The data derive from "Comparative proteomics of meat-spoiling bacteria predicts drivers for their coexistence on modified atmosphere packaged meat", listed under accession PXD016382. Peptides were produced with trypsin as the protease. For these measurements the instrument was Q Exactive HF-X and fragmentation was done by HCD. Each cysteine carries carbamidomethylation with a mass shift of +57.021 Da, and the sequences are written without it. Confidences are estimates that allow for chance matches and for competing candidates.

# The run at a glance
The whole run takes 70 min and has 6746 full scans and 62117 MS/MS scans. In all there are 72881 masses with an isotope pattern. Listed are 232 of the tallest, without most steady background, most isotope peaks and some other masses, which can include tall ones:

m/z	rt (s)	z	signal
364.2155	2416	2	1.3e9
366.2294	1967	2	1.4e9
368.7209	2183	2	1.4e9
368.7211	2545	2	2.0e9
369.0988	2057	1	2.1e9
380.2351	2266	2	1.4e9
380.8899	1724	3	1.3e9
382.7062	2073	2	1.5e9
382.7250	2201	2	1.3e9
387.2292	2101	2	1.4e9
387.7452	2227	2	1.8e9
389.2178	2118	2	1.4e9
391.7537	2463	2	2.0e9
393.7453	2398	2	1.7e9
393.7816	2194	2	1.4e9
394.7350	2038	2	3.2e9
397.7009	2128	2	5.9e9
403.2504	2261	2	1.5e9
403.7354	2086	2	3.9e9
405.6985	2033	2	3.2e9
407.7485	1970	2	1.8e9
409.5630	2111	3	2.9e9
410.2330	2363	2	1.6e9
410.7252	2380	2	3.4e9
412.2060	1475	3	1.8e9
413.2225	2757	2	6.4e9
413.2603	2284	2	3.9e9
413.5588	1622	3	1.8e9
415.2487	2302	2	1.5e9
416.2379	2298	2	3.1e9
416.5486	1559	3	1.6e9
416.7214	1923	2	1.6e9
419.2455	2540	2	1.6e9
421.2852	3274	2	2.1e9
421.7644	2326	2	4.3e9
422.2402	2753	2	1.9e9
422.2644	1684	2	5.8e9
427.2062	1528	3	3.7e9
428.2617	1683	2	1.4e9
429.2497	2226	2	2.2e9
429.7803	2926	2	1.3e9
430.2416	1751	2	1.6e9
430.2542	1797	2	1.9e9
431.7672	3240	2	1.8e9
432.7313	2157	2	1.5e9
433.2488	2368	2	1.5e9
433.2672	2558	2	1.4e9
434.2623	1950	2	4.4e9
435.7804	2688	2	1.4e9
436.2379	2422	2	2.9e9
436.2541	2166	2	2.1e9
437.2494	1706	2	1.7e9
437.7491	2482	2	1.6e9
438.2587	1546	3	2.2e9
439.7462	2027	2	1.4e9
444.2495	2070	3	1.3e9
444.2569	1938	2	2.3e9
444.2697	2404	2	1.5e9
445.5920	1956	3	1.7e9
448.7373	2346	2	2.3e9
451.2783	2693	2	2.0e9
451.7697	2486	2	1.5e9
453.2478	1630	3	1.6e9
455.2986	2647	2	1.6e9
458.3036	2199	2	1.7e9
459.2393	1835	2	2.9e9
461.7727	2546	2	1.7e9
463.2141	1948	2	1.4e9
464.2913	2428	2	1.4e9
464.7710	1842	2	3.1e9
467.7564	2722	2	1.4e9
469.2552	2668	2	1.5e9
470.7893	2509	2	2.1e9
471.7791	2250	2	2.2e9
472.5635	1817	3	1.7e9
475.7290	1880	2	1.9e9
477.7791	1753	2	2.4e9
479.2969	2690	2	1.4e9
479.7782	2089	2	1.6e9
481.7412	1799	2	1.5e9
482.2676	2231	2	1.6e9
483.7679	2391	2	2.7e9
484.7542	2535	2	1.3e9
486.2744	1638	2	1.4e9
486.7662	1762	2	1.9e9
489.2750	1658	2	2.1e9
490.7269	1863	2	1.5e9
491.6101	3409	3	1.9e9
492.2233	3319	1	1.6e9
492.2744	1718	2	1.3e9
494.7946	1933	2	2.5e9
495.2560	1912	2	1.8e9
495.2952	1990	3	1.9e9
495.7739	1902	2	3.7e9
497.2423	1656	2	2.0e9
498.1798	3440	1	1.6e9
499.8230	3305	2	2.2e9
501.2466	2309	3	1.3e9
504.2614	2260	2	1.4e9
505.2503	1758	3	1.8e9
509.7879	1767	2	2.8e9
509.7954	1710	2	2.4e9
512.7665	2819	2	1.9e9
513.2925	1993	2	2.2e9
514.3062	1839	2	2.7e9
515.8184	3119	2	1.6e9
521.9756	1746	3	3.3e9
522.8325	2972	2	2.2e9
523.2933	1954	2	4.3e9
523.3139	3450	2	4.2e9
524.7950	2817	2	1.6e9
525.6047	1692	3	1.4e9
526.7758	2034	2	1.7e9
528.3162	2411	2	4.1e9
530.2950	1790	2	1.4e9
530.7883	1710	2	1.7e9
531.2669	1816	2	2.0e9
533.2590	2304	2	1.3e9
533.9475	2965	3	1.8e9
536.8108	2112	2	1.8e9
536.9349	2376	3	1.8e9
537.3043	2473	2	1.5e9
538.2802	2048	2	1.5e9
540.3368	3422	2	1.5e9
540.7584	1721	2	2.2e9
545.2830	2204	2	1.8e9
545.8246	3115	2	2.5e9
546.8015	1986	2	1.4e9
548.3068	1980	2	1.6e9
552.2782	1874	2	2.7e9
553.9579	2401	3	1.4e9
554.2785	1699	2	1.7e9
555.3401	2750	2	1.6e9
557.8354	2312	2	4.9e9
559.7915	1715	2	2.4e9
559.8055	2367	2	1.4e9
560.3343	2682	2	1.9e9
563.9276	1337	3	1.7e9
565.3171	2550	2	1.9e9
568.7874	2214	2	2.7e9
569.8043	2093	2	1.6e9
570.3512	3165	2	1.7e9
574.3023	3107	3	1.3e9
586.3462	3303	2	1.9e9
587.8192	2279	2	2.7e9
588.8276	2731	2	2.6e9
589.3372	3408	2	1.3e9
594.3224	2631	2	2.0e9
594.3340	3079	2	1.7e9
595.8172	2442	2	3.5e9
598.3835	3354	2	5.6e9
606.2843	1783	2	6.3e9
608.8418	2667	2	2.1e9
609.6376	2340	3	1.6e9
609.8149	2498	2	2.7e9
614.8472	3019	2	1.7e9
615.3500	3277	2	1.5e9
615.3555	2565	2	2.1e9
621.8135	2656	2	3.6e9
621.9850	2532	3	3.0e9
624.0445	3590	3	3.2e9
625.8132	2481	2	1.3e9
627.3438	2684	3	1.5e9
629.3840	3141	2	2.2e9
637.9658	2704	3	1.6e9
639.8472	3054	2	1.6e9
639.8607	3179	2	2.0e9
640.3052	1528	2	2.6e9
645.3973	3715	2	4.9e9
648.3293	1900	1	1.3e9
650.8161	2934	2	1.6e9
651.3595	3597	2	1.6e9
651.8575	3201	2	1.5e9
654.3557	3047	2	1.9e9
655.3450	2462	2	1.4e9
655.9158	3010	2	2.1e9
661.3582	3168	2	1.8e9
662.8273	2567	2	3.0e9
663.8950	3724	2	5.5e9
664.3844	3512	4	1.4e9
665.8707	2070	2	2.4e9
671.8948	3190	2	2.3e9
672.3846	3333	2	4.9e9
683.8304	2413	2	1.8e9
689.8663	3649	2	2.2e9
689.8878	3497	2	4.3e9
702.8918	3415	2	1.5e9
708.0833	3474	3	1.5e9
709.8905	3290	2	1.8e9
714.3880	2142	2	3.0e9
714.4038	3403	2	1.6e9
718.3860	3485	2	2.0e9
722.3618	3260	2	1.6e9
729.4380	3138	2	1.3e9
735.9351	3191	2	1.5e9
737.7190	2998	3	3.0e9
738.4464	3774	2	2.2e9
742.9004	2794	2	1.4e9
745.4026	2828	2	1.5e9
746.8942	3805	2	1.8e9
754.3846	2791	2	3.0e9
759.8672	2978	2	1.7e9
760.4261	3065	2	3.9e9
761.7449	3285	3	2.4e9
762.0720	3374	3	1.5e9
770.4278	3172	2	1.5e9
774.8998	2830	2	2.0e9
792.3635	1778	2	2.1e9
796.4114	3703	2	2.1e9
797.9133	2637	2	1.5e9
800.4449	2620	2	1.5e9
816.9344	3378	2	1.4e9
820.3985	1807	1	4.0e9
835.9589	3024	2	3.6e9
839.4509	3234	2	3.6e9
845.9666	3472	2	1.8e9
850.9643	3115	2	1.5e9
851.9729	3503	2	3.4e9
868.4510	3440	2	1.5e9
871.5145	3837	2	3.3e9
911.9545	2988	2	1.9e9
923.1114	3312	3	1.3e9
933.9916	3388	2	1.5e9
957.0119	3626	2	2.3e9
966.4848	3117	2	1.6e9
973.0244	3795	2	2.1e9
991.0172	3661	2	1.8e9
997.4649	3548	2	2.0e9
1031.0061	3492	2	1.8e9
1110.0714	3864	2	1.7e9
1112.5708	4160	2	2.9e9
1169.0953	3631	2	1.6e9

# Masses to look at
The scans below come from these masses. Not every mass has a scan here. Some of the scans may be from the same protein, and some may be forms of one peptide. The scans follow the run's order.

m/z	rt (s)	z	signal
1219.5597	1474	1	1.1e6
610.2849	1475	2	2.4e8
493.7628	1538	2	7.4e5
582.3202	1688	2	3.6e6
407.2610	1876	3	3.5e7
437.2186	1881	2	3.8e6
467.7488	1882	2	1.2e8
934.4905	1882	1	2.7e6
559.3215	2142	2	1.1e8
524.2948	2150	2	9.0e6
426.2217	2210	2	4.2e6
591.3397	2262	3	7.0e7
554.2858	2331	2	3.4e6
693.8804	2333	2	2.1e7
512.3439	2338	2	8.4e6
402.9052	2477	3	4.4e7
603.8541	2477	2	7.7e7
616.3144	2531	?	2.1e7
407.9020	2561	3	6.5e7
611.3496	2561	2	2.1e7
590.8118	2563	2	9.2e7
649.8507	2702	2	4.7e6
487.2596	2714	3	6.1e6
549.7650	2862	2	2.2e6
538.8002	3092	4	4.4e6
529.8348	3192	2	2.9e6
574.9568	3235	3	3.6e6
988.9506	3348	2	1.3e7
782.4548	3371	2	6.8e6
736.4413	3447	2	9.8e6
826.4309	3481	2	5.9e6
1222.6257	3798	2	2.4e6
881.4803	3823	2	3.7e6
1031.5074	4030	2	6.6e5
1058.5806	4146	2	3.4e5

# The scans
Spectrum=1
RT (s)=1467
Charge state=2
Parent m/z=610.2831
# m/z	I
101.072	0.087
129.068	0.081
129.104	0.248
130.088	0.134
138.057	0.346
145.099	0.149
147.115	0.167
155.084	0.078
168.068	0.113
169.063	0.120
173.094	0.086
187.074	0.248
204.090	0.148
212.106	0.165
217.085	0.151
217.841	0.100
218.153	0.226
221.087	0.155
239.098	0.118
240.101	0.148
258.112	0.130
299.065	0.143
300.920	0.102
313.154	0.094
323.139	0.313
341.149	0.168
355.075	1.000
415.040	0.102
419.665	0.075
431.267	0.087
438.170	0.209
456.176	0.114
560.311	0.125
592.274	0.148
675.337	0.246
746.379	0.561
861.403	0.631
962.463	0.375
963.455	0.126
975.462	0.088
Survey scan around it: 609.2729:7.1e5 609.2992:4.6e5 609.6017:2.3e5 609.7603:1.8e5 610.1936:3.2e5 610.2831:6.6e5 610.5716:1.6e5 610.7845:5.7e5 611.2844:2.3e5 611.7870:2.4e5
Peak identities: 129.104 (y1-H2O), 130.088 (y1-NH3), 147.115 (y1), 169.063 (b2-H2O), 187.074 (b2), 218.153 (y2), 240.101 (b3-H2O), 258.112 (b3), 341.149 (b4-H2O), 431.267 (y4), 456.176 (b5-H2O), 560.311 (y5), 675.337 (y6), 746.379 (y7), 861.403 (y8), 962.463 (y9)
Rank 1: EGATDADENVAK
Probability: 99%
Lower-ranked matches: none found
Source protein: GTPase Der (der, A0A2R8A0H8)

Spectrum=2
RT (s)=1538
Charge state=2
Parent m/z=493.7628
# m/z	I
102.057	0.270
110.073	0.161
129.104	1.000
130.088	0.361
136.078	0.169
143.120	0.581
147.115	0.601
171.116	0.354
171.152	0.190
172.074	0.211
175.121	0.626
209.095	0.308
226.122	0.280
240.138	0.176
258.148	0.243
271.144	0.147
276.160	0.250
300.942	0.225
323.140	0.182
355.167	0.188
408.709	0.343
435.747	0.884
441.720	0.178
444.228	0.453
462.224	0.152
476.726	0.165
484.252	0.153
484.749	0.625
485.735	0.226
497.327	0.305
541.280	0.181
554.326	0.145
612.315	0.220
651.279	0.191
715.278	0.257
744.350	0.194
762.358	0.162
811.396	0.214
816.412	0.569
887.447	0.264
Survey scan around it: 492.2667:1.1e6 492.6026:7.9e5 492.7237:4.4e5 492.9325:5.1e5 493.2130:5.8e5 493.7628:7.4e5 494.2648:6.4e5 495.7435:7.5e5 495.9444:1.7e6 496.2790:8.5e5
Peak identities: 102.057 (immonium E), 110.073 (immonium H), 129.104 (y1-H2O), 130.088 (y1-NH3), 143.120 (a2), 147.115 (y1), 171.116 (b2), 258.148 (y3-NH3), 271.144 (y5^2), 408.709 (y8^2), 444.228 (y9^2), 541.280 (y5), 612.315 (y6), 816.412 (y8), 887.447 (y9)
Rank 1: VAGFAHEAGK
Probability: 99%
Lower-ranked matches: none found
Source protein: GTPase Der (der, A0A2R8A0H8)

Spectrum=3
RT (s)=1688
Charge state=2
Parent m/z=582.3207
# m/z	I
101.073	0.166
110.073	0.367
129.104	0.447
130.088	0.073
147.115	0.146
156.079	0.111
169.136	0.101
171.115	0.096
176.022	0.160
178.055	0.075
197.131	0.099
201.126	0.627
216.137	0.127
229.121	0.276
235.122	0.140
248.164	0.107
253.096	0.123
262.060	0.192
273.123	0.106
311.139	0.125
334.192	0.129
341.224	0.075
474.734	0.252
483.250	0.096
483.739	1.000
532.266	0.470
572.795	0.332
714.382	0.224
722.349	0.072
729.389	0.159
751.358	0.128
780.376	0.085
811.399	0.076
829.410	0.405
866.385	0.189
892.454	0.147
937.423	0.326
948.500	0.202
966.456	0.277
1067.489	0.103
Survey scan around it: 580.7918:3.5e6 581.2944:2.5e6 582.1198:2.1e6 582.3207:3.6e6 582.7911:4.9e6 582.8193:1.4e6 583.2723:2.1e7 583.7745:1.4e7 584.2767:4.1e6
Peak identities: 130.088 (y1-NH3), 147.115 (y1), 216.137 (b2), 248.164 (y2), 948.500 (y8)
Rank 1: SKEEDTIITK
Probability: 90%
Lower-ranked matches: none found
Source protein: Mannonate oxidoreductase (CKN69_07885, A0A7Z8G584)

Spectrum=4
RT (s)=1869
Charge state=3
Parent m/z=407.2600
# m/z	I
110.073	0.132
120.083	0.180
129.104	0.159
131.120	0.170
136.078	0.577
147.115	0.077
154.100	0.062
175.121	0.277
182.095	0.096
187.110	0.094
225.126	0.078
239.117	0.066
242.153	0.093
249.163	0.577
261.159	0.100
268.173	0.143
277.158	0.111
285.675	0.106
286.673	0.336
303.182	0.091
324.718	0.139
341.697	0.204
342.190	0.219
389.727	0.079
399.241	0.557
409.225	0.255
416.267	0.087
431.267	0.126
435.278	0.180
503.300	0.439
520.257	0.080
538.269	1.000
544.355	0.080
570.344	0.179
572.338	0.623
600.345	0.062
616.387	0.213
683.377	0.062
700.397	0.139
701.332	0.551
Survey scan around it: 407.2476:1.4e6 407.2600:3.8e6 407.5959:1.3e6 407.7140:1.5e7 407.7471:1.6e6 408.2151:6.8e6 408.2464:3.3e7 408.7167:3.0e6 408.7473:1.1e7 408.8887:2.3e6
Peak identities: 110.073 (immonium H), 129.104 (y1-H2O), 147.115 (y1), 239.117 (b2), 261.159 (y2), 431.267 (y4), 544.355 (y5)
Rank 1: THKPVLLAVNK
Probability: 90%
Lower-ranked matches: none found
Source protein: GTPase Der (der, A0A2R8A0H8)

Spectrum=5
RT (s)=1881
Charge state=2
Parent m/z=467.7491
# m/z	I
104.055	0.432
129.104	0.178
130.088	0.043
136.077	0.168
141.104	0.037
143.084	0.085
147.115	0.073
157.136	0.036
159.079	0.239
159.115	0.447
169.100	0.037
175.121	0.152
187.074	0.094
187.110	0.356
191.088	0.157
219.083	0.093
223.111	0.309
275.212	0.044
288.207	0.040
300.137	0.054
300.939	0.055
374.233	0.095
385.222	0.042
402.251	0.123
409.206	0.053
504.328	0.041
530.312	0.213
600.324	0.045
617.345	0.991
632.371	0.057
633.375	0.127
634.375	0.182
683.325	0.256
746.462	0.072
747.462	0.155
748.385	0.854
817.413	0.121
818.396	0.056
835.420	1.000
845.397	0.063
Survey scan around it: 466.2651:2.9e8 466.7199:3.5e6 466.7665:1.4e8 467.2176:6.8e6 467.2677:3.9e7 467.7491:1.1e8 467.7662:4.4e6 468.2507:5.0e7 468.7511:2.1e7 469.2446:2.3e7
Peak identities: 104.055 (immonium M), 159.115 (a2), 169.100 (b2-H2O), 175.121 (y1), 187.110 (b2), 191.088 (internal SM-CO), 219.083 (internal SM), 288.207 (y2), 385.222 (y3-NH3), 402.251 (y3), 409.206 (y7-H2O^2), 530.312 (y4), 600.324 (y5-NH3), 617.345 (y5), 748.385 (y6), 817.413 (y7-H2O), 818.396 (y7-NH3), 835.420 (y7)
Rank 1: VSMSQNLR
Probability: 99%
Lower-ranked matches: none found
Source protein: GTPase Der (der, A0A2R8A0H8)

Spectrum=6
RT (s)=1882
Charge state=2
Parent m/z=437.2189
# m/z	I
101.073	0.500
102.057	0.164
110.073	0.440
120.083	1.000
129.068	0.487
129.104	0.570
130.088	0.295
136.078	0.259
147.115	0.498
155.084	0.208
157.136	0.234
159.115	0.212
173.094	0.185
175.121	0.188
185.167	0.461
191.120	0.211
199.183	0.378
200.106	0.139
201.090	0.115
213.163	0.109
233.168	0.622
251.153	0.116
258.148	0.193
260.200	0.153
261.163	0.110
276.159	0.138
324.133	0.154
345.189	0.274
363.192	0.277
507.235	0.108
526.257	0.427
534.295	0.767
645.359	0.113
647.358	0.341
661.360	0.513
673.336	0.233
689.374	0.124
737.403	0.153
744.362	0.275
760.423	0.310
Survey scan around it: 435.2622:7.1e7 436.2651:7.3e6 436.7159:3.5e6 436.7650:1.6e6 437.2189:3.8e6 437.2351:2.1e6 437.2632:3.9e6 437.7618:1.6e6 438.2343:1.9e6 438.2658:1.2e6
Peak identities: 101.073 (a2), 102.057 (immonium E), 120.083 (immonium F), 129.068 (b2), 129.104 (y1-H2O), 130.088 (y1-NH3), 136.078 (immonium Y), 147.115 (y1), 200.106 (b3), 258.148 (y2-H2O), 276.159 (y2), 363.192 (y3), 526.257 (y4), 744.362 (y6)
Rank 1: GAAFYSEK picked at isotope +1
Probability: 99%
Lower-ranked matches: none found
Source protein: 2-hydroxyglutaryl-CoA dehydratase (CKN69_00265, A0A7Z8G714)

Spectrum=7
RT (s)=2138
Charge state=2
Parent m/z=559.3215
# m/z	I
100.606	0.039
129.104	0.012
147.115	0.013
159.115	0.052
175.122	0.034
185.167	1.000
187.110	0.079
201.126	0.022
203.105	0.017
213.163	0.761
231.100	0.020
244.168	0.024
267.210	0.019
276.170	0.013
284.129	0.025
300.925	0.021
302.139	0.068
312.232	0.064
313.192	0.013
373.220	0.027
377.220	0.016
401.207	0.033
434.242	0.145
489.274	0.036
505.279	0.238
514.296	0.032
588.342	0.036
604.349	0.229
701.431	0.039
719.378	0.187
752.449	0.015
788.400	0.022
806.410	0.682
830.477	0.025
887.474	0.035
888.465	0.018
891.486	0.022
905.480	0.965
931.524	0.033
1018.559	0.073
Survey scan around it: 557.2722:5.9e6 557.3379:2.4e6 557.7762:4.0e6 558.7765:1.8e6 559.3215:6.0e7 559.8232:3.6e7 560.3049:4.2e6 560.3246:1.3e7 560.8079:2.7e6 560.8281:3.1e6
Peak identities: 175.122 (y1), 185.167 (a2), 203.105 (internal TT), 213.163 (b2), 276.170 (y2), 284.129 (internal VSD-H2O), 302.139 (internal VSD), 312.232 (b3), 377.220 (y3), 401.207 (internal VSDV), 434.242 (y4), 505.279 (y5), 514.296 (b5), 604.349 (y6), 719.378 (y7), 788.400 (y8-H2O), 806.410 (y8), 887.474 (y9-H2O), 905.480 (y9), 1018.559 (y10)
Rank 1: VIVSDVAGTTR
Probability: 99%
Lower-ranked matches: none found
Source protein: GTPase Der (der, A0A2R8A0H8)
Probably mixed in: VSTELVTGSPK (2+), giving 147.115 (y1), 187.110 (b2), 244.168 (y2), 489.274 (y5), 588.342 (y6), 701.431 (y7), 830.477 (y8), 931.524 (y9)

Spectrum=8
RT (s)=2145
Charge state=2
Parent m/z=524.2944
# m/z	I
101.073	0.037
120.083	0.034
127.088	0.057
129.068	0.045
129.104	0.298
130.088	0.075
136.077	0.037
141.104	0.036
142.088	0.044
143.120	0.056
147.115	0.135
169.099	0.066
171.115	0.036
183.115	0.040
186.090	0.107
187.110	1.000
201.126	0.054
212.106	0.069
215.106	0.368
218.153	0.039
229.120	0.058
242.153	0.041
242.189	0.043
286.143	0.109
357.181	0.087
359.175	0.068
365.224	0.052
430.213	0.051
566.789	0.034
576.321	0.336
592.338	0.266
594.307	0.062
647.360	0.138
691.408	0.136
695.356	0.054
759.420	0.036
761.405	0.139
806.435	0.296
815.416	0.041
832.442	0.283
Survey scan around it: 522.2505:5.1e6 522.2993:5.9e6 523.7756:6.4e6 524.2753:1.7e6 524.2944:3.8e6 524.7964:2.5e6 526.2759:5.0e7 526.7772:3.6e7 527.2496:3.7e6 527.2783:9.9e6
Peak identities: 101.073 (a2), 129.068 (b2), 129.104 (y1-H2O), 130.088 (y1-NH3), 147.115 (y1), 242.153 (b3), 357.181 (b4), 592.338 (y6), 691.408 (y7), 806.435 (y8)
Rank 1: AGIDVGSTTVK
Probability: 99%
Lower-ranked matches: none found
Source protein: 2-hydroxyglutaryl-CoA dehydratase (CKN69_00265, A0A7Z8G714)
Probably mixed in: DVANAPNFAK (2+), giving 215.106 (b2), 218.153 (y2), 286.143 (b3), 365.224 (y3), 576.321 (y5), 647.360 (y6), 761.405 (y7), 832.442 (y8)

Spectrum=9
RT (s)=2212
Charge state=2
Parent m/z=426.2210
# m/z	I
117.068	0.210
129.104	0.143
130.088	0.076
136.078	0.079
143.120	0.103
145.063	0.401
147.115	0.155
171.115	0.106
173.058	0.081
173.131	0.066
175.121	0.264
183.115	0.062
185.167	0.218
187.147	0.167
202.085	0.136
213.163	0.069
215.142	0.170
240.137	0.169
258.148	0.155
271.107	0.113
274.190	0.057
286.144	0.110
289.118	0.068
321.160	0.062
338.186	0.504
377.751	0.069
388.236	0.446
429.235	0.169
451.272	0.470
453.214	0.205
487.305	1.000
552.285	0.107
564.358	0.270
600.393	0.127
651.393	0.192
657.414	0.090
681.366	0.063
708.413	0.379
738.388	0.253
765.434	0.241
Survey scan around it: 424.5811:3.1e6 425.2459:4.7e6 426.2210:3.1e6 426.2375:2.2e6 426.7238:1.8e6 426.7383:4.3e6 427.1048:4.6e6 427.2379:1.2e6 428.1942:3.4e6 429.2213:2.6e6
Peak identities: 136.078 (immonium Y), 175.121 (y1), 321.160 (y2-NH3), 338.186 (y2), 453.214 (y3), 552.285 (y4)
Rank 1: EGLVDYR
Probability: 99%
Lower-ranked matches: none found
Source protein: 2-hydroxyglutaryl-CoA dehydratase (CKN69_00265, A0A7Z8G714)

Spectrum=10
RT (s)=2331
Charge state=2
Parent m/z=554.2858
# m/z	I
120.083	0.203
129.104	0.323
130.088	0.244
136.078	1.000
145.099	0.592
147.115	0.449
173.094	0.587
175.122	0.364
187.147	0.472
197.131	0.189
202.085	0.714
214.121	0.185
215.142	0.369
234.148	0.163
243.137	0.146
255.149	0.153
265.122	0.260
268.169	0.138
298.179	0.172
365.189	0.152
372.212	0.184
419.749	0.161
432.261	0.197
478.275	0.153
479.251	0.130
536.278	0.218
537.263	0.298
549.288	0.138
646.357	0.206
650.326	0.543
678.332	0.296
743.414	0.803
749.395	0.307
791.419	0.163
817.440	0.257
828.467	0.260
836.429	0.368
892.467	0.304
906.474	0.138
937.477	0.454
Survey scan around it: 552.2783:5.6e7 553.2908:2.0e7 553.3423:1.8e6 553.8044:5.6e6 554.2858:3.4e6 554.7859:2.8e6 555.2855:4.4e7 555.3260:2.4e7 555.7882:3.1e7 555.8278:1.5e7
Peak identities: 136.078 (immonium Y), 175.122 (y1), 202.085 (b2), 372.212 (y7^2), 432.261 (y4), 646.357 (y6), 743.414 (y7), 906.474 (y8)
Rank 1: SNYPVDLGSR
Probability: 99%
Lower-ranked matches: none found
Source protein: 2-hydroxyglutaryl-CoA dehydratase (CKN69_00265, A0A7Z8G714)

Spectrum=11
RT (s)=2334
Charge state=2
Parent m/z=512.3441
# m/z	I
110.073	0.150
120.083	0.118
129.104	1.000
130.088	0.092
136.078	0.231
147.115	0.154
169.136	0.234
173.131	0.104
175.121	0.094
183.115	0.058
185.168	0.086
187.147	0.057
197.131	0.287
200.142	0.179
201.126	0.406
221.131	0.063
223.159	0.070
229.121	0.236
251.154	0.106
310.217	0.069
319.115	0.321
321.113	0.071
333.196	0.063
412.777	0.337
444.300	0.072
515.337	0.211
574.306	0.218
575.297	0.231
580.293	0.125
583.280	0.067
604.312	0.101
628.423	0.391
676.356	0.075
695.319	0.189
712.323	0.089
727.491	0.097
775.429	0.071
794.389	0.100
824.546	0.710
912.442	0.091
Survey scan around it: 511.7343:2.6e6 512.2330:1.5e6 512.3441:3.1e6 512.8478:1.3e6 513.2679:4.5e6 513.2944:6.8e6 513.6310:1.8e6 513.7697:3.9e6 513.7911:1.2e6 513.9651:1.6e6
Peak identities: 175.121 (y1), 183.115 (b2-NH3), 200.142 (b2), 310.217 (internal PVI), 412.777 (y8^2), 444.300 (y4), 515.337 (y5), 628.423 (y6), 727.491 (y7), 824.546 (y8)
Rank 1: AKPVIAIVGR
Probability: 99%
Lower-ranked matches: none found
Source protein: GTPase Der (der, A0A2R8A0H8)

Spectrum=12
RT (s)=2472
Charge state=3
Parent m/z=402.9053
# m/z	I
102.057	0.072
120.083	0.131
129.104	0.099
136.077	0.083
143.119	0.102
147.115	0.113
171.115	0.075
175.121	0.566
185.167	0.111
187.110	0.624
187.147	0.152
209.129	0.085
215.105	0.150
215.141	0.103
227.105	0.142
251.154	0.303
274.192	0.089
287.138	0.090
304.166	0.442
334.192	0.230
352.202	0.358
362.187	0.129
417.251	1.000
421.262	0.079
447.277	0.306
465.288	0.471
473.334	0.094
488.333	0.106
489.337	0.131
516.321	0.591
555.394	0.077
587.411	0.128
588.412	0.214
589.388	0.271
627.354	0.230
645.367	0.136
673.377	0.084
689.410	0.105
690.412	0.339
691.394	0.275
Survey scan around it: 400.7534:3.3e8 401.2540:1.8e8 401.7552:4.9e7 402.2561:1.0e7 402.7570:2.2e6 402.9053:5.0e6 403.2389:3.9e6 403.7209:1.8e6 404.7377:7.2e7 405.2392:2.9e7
Peak identities: 102.057 (immonium E), 175.121 (y1), 187.147 (internal TL-CO), 209.129 (y3^2), 215.141 (internal TL), 227.105 (internal PE), 251.154 (b2), 287.138 (y2-NH3), 304.166 (y2), 334.192 (b3-H2O), 352.202 (b3), 417.251 (y3), 447.277 (b4-H2O), 465.288 (b4), 516.321 (y4), 627.354 (y5-H2O), 645.367 (y5), 673.377 (b6-H2O), 691.394 (b6)
Rank 1: LHTLPEVIER
Probability: 99%
Lower-ranked matches: none found
Source protein: GTPase Der (der, A0A2R8A0H8)

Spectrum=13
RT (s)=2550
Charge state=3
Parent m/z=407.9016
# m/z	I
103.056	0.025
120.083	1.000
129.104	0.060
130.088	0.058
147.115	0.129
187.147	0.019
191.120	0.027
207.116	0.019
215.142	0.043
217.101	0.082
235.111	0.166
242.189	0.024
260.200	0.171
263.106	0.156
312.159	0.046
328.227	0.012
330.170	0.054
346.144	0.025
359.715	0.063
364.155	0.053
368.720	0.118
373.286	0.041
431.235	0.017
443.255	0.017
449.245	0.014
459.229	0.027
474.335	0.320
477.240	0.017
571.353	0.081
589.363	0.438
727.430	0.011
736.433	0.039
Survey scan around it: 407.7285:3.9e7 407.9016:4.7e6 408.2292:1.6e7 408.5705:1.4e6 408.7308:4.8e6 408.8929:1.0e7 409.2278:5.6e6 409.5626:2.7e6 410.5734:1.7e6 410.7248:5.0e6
Peak identities: 120.083 (immonium F), 130.088 (y1-NH3), 147.115 (y1), 207.116 (a2), 217.101 (b2-H2O), 235.111 (b2), 727.430 (y7)
Rank 1: FSFIGRPNVGK
Probability: 90%
Lower-ranked matches: none found
Source protein: GTPase Der (der, A0A2R8A0H8)

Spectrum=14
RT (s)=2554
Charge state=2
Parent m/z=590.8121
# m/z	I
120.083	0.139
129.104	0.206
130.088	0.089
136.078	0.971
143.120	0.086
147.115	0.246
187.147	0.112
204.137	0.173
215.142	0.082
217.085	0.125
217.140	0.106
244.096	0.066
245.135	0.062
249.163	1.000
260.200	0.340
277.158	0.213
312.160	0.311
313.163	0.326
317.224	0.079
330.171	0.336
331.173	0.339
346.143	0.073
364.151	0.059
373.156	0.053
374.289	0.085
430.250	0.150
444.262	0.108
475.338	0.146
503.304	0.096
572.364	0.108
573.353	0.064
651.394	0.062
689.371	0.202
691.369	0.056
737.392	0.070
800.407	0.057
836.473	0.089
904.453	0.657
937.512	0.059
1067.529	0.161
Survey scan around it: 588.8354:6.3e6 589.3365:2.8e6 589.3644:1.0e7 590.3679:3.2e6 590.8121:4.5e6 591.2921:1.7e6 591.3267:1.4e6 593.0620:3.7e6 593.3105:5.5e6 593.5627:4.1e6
Peak identities: 129.104 (y1-H2O), 130.088 (y1-NH3), 136.078 (immonium Y), 147.115 (y1), 204.137 (y2), 249.163 (a2), 277.158 (b2), 317.224 (y3), 373.156 (internal GEW), 503.304 (y4), 689.371 (y6), 800.407 (y7-NH3), 1067.529 (y9)
Rank 1: IYSQGEWLGK
Probability: 99%
Lower-ranked matches: none found
Source protein: GTPase Der (der, A0A2R8A0H8)

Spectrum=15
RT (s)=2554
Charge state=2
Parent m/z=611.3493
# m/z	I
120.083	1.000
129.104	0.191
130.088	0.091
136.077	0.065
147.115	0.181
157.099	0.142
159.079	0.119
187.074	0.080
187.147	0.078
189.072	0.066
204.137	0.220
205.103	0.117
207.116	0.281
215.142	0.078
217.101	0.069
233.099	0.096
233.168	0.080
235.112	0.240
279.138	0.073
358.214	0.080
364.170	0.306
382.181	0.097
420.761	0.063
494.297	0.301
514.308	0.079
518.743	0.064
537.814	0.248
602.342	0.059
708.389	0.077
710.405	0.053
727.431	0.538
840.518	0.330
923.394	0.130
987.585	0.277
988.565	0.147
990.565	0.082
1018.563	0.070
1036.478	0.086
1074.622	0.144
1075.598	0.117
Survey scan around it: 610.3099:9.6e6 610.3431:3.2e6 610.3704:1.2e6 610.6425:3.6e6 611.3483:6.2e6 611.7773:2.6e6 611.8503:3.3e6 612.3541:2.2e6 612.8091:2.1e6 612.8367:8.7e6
The same neutral mass as scan 13, in a different charge state and at about the same time. The peaks in common include scan 13's b2, y1 and y7.
Peak identities: 120.083 (immonium F), 129.104 (y1-H2O), 130.088 (y1-NH3), 147.115 (y1), 157.099 (internal VG), 204.137 (y2), 207.116 (a2), 217.101 (b2-H2O), 235.112 (b2), 364.170 (b3-H2O), 382.181 (b3), 420.761 (y8^2), 494.297 (y9^2), 514.308 (y5), 537.814 (y10^2), 602.342 (parent-H2O^2), 708.389 (b6), 710.405 (y7-NH3), 727.431 (y7), 840.518 (y8), 987.585 (y9), 990.565 (a9), 1018.563 (b9), 1074.622 (y10)
Rank 1: FSFIGRPNVGK
Probability: 99%
Lower-ranked matches: none found
Source protein: GTPase Der (der, A0A2R8A0H8)

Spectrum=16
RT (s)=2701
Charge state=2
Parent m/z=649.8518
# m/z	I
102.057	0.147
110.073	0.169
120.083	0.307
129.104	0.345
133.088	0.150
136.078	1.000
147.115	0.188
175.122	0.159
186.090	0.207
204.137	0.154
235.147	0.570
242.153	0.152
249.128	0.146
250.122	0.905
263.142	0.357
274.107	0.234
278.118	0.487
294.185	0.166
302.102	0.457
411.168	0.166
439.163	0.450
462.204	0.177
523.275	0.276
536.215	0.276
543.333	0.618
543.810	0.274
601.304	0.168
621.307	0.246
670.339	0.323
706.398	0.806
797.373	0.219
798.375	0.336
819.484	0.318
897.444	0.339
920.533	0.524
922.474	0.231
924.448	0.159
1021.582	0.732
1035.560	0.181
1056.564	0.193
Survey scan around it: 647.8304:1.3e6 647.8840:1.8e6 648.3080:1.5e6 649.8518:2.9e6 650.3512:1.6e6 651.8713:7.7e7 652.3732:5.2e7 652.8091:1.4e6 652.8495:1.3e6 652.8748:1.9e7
Peak identities: 136.078 (immonium Y), 175.122 (y1), 250.122 (a2), 278.118 (b2), 462.204 (b4-H2O), 543.333 (y5), 706.398 (y6), 819.484 (y7), 920.533 (y8), 1021.582 (y9)
Rank 1: NYTTIYPIASR
Probability: 99%
Lower-ranked matches: none found
Source protein: 2-hydroxyglutaryl-CoA dehydratase (CKN69_00265, A0A7Z8G714)

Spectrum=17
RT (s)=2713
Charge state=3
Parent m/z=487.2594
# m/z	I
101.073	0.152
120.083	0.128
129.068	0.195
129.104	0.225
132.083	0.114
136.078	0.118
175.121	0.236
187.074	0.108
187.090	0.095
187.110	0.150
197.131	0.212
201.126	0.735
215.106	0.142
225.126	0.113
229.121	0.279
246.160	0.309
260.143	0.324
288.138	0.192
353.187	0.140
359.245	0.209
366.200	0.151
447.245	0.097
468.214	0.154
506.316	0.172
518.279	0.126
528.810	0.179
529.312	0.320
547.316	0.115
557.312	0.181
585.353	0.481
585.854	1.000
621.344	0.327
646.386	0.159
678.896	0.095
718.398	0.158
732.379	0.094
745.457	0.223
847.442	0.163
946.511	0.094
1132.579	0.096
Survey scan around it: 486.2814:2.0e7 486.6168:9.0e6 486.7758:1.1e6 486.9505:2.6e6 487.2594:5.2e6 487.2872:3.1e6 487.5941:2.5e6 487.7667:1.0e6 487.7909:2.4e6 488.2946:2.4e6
Peak identities: 129.104 (y1-H2O), 136.078 (immonium Y), 187.110 (a2), 215.106 (b2), 447.245 (y3), 518.279 (y4), 718.398 (y6), 847.442 (y7), 946.511 (y8), 1132.579 (y10)
Rank 1: VDIGEVETVAHYK
Probability: 90%
Lower-ranked matches: none found
Source protein: 2-hydroxyglutaryl-CoA dehydratase (CKN69_00265, A0A7Z8G714)

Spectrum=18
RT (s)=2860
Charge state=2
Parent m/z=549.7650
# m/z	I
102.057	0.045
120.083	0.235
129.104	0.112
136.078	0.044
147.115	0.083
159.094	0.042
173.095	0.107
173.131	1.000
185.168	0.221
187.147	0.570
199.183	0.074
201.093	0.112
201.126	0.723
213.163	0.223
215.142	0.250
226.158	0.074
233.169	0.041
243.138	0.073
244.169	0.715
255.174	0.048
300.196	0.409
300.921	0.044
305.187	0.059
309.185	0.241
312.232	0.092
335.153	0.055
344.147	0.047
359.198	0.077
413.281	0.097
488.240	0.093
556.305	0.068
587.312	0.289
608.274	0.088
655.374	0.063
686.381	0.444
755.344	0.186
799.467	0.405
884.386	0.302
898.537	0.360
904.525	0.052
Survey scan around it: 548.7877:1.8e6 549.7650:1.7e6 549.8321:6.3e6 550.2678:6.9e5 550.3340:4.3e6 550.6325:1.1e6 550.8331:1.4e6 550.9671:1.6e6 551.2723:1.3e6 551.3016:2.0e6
Peak identities: 102.057 (immonium E), 120.083 (immonium F), 187.147 (a2), 215.142 (b2), 335.153 (y2), 608.274 (y4), 755.344 (y5), 884.386 (y6)
Rank 1: TLEFCICR
Probability: 99%
Lower-ranked matches: none found
Source protein: GNAT family N-acetyltransferase (MX635_12350, A0AAW8RE35)

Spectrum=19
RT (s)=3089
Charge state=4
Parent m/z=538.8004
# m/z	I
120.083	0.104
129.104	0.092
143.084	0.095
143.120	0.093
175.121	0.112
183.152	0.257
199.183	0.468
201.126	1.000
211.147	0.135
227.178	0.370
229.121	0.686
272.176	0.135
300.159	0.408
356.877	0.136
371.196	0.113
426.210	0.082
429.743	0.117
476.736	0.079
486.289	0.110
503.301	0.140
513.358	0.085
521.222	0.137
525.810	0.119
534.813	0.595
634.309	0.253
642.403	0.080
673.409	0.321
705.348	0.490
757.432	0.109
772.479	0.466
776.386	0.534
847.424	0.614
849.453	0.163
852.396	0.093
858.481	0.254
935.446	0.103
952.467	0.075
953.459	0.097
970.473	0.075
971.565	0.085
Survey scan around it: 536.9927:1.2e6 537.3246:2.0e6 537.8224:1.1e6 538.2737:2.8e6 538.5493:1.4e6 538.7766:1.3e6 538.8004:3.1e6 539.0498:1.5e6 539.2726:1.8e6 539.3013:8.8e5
Peak identities: 120.083 (immonium F), 175.121 (y1), 272.176 (y2), 356.877 (y9^3), 426.210 (b7-H2O^2), 429.743 (y7^2), 476.736 (b8-H2O^2), 486.289 (y8^2), 513.358 (y4), 525.810 (y9-H2O^2), 534.813 (y9^2), 642.403 (y5), 757.432 (y6), 852.396 (b7-NH3), 858.481 (y7), 952.467 (b8-H2O), 970.473 (b8), 971.565 (y8)
Rank 1: QIIHDFDTIPLTDEIKPR picked at isotope +1
Probability: 99%
Lower-ranked matches: none found
Source protein: 2-hydroxyglutaryl-CoA dehydratase (CKN69_00265, A0A7Z8G714)

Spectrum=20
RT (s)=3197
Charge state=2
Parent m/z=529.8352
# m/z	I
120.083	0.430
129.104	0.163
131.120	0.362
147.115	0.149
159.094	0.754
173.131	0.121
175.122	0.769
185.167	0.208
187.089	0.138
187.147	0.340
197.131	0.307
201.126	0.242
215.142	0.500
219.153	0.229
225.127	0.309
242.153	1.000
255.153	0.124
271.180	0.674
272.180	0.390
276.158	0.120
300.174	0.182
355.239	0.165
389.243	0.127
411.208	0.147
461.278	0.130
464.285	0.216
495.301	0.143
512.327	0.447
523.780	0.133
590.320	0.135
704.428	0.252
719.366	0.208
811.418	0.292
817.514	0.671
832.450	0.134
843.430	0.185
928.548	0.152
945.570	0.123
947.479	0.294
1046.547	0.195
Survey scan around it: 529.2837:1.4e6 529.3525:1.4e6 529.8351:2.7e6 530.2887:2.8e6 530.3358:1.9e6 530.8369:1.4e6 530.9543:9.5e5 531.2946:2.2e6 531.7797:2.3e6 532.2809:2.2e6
Peak identities: 129.104 (y1-H2O), 147.115 (y1), 225.127 (b2-NH3), 242.153 (b2), 276.158 (y2), 355.239 (b3), 389.243 (y3), 464.285 (y8-H2O^2), 704.428 (y6), 817.514 (y7), 928.548 (y8-NH3), 945.570 (y8)
Rank 1: IQLTTLLEK
Probability: 99%
Lower-ranked matches: none found
Source protein: Mannonate oxidoreductase (CKN69_07885, A0A7Z8G584)
Probably mixed in: EIWLVDIEEGKEK (3+), giving 461.278 (y4), 590.320 (y5), 719.366 (y6), 832.450 (y7), 947.479 (y8), 1046.547 (y9)

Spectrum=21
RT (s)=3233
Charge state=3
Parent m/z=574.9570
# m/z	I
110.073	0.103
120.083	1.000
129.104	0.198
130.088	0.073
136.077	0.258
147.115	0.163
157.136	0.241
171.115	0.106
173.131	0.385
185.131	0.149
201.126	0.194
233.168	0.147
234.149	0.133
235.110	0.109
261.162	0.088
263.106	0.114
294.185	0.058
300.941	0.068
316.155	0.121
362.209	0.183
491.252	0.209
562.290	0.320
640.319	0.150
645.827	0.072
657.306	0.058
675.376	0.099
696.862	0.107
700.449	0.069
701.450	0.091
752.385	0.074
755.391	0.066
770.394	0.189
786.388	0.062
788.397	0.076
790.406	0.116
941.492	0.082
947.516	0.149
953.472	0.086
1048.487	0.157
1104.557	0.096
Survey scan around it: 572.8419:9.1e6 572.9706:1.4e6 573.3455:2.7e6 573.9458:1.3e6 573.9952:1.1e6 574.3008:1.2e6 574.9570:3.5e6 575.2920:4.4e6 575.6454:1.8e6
Peak identities: 110.073 (immonium H), 120.083 (immonium F), 129.104 (y1-H2O), 130.088 (y1-NH3), 136.077 (immonium Y), 147.115 (y1), 157.136 (internal LA-CO), 171.115 (internal GI), 173.131 (internal SI-CO), 185.131 (internal LA), 201.126 (internal SI), 234.149 (y2), 235.110 (a2), 263.106 (b2), 362.209 (y4), 491.252 (y5), 562.290 (y6), 645.827 (y12^2), 657.306 (b6), 675.376 (y7), 752.385 (b7-H2O), 770.394 (b7), 788.397 (y15^2), 790.406 (y8), 953.472 (y9), 1048.487 (b9)
Rank 1: FDGIHSIYDLAEGASK
Probability: 99%
Lower-ranked matches: none found
Source protein: a variant or close relative of 2-hydroxyglutaryl-CoA dehydratase (CKN69_00265, A0A7Z8G714)

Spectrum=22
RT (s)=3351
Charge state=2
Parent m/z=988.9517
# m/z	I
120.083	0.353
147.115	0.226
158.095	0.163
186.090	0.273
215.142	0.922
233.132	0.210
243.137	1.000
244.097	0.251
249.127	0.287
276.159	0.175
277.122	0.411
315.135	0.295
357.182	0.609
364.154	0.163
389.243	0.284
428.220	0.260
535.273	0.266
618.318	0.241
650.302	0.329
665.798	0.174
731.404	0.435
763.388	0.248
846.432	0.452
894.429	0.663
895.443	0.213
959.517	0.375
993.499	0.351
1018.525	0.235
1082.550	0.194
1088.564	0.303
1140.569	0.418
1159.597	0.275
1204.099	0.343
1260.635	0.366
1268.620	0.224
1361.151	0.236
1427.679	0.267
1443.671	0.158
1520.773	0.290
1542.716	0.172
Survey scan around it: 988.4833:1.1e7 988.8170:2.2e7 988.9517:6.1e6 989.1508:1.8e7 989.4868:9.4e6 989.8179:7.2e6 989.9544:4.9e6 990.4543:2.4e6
Peak identities: 120.083 (immonium F), 158.095 (y1-NH3), 244.097 (internal ADG), 249.127 (a2), 277.122 (b2), 364.154 (b3), 535.273 (y5), 650.302 (y6), 763.388 (y7), 894.429 (y8), 993.499 (y9), 1140.569 (y10), 1427.679 (y13), 1542.716 (y14)
Rank 1: FESADGTEFVMIDTAGMR
Probability: 99%
Lower-ranked matches: none found
Source protein: GTPase Der (der, A0A2R8A0H8)

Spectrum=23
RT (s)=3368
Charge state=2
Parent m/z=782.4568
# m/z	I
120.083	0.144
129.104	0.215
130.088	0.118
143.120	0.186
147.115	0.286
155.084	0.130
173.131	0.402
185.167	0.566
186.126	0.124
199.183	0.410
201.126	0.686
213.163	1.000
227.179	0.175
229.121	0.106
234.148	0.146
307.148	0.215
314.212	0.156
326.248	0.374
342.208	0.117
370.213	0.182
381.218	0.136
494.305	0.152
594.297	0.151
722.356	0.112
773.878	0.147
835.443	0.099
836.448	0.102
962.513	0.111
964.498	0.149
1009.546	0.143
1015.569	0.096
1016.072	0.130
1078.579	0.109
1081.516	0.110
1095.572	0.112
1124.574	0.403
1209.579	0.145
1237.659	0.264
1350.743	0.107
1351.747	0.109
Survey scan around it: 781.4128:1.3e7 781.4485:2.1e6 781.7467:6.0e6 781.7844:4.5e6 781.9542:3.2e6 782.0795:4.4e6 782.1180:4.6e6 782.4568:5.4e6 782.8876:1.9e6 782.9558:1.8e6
Peak identities: 120.083 (immonium F), 129.104 (y1-H2O), 130.088 (y1-NH3), 147.115 (y1), 185.167 (a2), 199.183 (internal II-CO), 201.126 (internal ID-CO), 213.163 (b2), 227.179 (internal II), 229.121 (internal ID), 234.148 (y2), 326.248 (b3), 342.208 (internal IID), 381.218 (y3), 494.305 (y4), 1009.546 (y9), 1124.574 (y10), 1237.659 (y11), 1350.743 (y12), 1351.747 (y12 isotope)
Rank 1: LVIIDSNTNVLFSK picked at isotope +1
Probability: 99%
Lower-ranked matches: none found
Source protein: 2-hydroxyglutaryl-CoA dehydratase (CKN69_00265, A0A7Z8G714)

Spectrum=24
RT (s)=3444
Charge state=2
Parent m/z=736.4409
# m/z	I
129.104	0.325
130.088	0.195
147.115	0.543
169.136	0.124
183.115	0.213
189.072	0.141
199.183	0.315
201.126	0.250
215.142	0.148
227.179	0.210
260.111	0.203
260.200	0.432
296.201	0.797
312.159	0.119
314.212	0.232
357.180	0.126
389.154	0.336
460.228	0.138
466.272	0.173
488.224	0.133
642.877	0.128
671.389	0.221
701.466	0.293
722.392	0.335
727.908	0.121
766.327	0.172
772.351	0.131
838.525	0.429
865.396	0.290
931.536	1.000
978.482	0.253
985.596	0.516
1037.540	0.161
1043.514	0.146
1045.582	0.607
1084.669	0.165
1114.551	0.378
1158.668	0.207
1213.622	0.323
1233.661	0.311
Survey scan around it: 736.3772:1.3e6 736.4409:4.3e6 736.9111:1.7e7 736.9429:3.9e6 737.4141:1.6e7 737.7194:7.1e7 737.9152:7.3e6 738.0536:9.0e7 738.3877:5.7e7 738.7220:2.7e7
Peak identities: 129.104 (y1-H2O), 130.088 (y1-NH3), 147.115 (y1), 183.115 (b2-H2O), 201.126 (b2), 296.201 (b3-H2O), 314.212 (b3), 466.272 (y8^2), 931.536 (y8), 1045.582 (y9), 1158.668 (y10)
Rank 1: VTLINPQGELLFK
Probability: 90%
Lower-ranked matches: none found
Source protein: 2-hydroxyglutaryl-CoA dehydratase (CKN69_00265, A0A7Z8G714)
Probably mixed in: MGAEVFHSLAAVLK (2+), giving 189.072 (b2), 260.111 (b3), 260.200 (y2), 389.154 (b4), 488.224 (b5), 701.466 (y7), 772.351 (b7), 838.525 (y8), 985.596 (y9), 1043.514 (b10), 1084.669 (y10), 1114.551 (b11), 1213.622 (b12)

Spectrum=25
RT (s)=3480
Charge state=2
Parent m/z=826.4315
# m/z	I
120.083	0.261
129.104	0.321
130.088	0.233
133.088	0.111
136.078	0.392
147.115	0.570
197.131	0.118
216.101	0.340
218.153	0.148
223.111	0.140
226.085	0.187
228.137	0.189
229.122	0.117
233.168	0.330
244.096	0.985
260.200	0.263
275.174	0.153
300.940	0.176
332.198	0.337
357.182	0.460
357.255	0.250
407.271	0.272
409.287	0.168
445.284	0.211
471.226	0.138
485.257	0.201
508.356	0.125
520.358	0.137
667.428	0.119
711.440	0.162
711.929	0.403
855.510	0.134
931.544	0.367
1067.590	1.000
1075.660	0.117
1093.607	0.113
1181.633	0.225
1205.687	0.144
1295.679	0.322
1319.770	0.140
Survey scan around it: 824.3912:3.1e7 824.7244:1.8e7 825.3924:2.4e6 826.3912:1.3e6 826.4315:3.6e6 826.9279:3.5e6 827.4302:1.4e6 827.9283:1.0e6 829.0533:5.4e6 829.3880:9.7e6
Peak identities: 120.083 (immonium F), 129.104 (y1-H2O), 130.088 (y1-NH3), 147.115 (y1), 216.101 (a2), 226.085 (b2-H2O), 228.137 (internal LN), 244.096 (b2), 260.200 (y2), 357.182 (b3), 407.271 (y3), 471.226 (b4), 520.358 (y4), 667.428 (y5), 855.510 (y7), 1067.590 (y9), 1181.633 (y10), 1295.679 (y11)
Rank 1: NELNNPDSTFLFLK
Probability: 99%
Lower-ranked matches: none found
Source protein: GNAT family N-acetyltransferase (MX635_12350, A0AAW8RE35)

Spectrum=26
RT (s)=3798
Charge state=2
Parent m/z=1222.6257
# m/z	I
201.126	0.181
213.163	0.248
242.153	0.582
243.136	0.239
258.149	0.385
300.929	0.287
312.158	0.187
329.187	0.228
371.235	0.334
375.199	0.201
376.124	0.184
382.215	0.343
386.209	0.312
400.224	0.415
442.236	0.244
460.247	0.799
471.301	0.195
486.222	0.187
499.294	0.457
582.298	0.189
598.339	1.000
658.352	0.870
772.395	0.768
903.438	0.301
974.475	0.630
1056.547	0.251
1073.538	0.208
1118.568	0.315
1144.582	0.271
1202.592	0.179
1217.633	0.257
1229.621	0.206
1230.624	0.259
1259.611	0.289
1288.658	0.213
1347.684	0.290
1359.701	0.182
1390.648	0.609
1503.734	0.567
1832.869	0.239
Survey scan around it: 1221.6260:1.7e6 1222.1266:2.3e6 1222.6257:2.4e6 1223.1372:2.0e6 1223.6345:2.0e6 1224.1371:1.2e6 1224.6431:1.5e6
Peak identities: 213.163 (internal VL), 242.153 (b2), 258.149 (internal SAV), 312.158 (b3-NH3), 329.187 (b3), 371.235 (internal SAVL), 382.215 (b4-H2O), 386.209 (internal QSAV), 400.224 (b4), 442.236 (y4-H2O), 460.247 (y4), 471.301 (a5), 499.294 (b5), 658.352 (y6), 772.395 (y7), 903.438 (y8), 974.475 (y9), 1073.538 (y10), 1144.582 (y11), 1259.611 (y12), 1390.648 (y13), 1503.734 (y14), 1832.869 (y17)
Rank 1: IQSAVLN[+0.9840]DVIMDAVAMNPTPTDK
Probability: 95%
Lower-ranked matches: none found
Source protein: GTPase Der (der, A0A2R8A0H8)

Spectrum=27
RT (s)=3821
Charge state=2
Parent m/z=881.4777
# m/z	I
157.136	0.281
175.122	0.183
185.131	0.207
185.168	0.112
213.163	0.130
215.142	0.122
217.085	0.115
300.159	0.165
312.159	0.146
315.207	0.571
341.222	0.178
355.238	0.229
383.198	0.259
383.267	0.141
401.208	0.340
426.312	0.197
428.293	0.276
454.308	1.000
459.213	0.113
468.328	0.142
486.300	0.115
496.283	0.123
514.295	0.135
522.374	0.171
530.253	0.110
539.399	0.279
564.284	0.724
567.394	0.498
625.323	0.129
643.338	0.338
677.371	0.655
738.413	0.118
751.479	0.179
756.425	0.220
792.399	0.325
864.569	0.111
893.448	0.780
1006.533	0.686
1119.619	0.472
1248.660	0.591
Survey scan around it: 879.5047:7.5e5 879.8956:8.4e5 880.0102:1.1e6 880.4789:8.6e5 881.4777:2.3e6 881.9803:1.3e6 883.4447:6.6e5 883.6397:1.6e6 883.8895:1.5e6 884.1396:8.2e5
Peak identities: 157.136 (a2), 175.122 (y1), 185.131 (b2), 215.142 (internal TL), 217.085 (internal DT), 300.159 (b3), 383.198 (b4-H2O), 401.208 (b4), 459.213 (internal DTLE), 486.300 (a5), 496.283 (b5-H2O), 514.295 (b5), 564.284 (y4), 625.323 (b6-H2O), 643.338 (b6), 677.371 (y5), 738.413 (b7-H2O), 756.425 (b7), 792.399 (y6), 893.448 (y7), 1006.533 (y8), 1119.619 (y9), 1248.660 (y10)
Rank 1: AIDTLELLTDLPYER
Probability: 99%
Lower-ranked matches: none found
Source protein: Histidine phosphatase family protein (MX635_02135, A0AAW8R623)

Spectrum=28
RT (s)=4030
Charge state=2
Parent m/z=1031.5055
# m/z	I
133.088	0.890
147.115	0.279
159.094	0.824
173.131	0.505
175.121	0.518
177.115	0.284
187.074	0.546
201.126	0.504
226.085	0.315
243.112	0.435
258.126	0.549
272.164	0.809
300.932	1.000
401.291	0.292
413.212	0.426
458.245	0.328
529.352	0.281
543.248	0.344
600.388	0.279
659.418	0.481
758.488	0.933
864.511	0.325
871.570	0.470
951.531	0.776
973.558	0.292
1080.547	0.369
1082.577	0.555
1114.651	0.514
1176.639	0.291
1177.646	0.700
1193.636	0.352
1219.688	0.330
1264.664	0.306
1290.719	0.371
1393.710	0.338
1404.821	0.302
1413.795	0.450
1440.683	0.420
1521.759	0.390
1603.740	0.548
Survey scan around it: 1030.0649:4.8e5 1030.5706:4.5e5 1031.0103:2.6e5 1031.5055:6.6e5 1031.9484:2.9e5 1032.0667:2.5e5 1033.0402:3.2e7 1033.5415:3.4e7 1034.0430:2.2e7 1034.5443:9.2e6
Peak identities: no assignments
Rank 1: no reliable match

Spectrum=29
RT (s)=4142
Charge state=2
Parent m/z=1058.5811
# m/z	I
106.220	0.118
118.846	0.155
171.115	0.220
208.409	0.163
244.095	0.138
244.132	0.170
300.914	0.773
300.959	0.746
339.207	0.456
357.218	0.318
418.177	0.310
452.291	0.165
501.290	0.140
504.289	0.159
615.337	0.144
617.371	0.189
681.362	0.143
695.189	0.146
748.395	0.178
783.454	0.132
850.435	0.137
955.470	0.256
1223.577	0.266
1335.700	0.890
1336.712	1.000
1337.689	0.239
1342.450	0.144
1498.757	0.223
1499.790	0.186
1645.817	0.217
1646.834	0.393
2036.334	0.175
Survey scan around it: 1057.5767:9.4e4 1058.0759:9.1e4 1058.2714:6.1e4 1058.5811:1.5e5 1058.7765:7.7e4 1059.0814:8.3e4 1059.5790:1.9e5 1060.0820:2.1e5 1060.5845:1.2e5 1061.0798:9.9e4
Peak identities: 244.132 (b3), 339.207 (b4-H2O), 357.218 (b4), 452.291 (b5-H2O), 617.371 (b6), 955.470 (y7), 1335.700 (y11), 1336.712 (y11 isotope), 1498.757 (y12), 1645.817 (y13), 1646.834 (y13 isotope)
Rank 1: GVSLIFYPGIIFEQQEFK picked at isotope +1
Probability: 90%
Lower-ranked matches: none found
Source protein: 2-hydroxyglutaryl-CoA dehydratase (CKN69_00265, A0A7Z8G714)

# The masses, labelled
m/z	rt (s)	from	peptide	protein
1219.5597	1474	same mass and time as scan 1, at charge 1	EGATDADENVAK	der
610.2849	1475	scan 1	EGATDADENVAK	der
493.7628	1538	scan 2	VAGFAHEAGK	der
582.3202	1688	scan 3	SKEEDTIITK	Mannonate oxidoreductase (A0A7Z8G584)
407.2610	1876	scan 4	THKPVLLAVNK	der
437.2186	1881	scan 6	GAAFYSEK picked at isotope +1	2-hydroxyglutaryl-CoA dehydratase (A0A7Z8G714)
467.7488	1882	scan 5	VSMSQNLR	der
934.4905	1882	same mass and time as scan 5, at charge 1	VSMSQNLR	der
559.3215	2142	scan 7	VIVSDVAGTTR	der
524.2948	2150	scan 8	AGIDVGSTTVK	2-hydroxyglutaryl-CoA dehydratase (A0A7Z8G714)
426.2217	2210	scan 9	EGLVDYR	2-hydroxyglutaryl-CoA dehydratase (A0A7Z8G714)
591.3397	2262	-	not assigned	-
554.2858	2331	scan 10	SNYPVDLGSR	2-hydroxyglutaryl-CoA dehydratase (A0A7Z8G714)
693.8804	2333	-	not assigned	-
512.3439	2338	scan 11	AKPVIAIVGR	der
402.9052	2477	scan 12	LHTLPEVIER	der
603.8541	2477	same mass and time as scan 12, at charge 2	LHTLPEVIER	der
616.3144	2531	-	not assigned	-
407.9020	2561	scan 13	FSFIGRPNVGK	der
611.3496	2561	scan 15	FSFIGRPNVGK	der
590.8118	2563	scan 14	IYSQGEWLGK	der
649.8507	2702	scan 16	NYTTIYPIASR	2-hydroxyglutaryl-CoA dehydratase (A0A7Z8G714)
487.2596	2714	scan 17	VDIGEVETVAHYK	2-hydroxyglutaryl-CoA dehydratase (A0A7Z8G714)
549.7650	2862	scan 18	TLEFCICR	GNAT family N-acetyltransferase (A0AAW8RE35)
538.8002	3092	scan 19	QIIHDFDTIPLTDEIKPR picked at isotope +1	2-hydroxyglutaryl-CoA dehydratase (A0A7Z8G714)
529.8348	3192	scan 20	IQLTTLLEK	Mannonate oxidoreductase (A0A7Z8G584)
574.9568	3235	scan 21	FDGIHSIYDLAEGASK	a variant or close relative of 2-hydroxyglutaryl-CoA dehydratase (A0A7Z8G714)
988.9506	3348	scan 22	FESADGTEFVMIDTAGMR	der
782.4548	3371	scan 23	LVIIDSNTNVLFSK picked at isotope +1	2-hydroxyglutaryl-CoA dehydratase (A0A7Z8G714)
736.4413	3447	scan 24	VTLINPQGELLFK	2-hydroxyglutaryl-CoA dehydratase (A0A7Z8G714)
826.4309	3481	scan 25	NELNNPDSTFLFLK	GNAT family N-acetyltransferase (A0AAW8RE35)
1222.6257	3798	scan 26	IQSAVLN[+0.9840]DVIMDAVAMNPTPTDK	der
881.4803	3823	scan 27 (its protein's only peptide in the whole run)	AIDTLELLTDLPYER	Histidine phosphatase family protein (A0AAW8R623) (rests on one peptide)
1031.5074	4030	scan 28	not assigned	-
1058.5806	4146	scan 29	GVSLIFYPGIIFEQQEFK picked at isotope +1	2-hydroxyglutaryl-CoA dehydratase (A0A7Z8G714)

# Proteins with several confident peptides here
- Scans 1, 2, 4, 5, 7, 11, 12, 13, 14, 15, 22 and 26: 11 peptides of GTPase Der (der, A0A2R8A0H8). These scans cover residues 2-11, 42-51, 94-105, 110-120, 178-188, 201-211, 218-235, 279-288 and 337-377 of its 437 residues.
- Scans 3 and 20: 2 peptides of Mannonate oxidoreductase (CKN69_07885, A0A7Z8G584). These scans cover residues 9-17 and 525-534 of its 633 residues.
- Scans 6, 8, 9, 10, 16, 17, 19, 21, 23, 24 and 29: 11 peptides of 2-hydroxyglutaryl-CoA dehydratase (CKN69_00265, A0A7Z8G714) or of its close relatives.
- Scans 18 and 25: 2 peptides of GNAT family N-acetyltransferase (MX635_12350, A0AAW8RE35). These scans cover residues 2-9 and 52-65 of its 176 residues.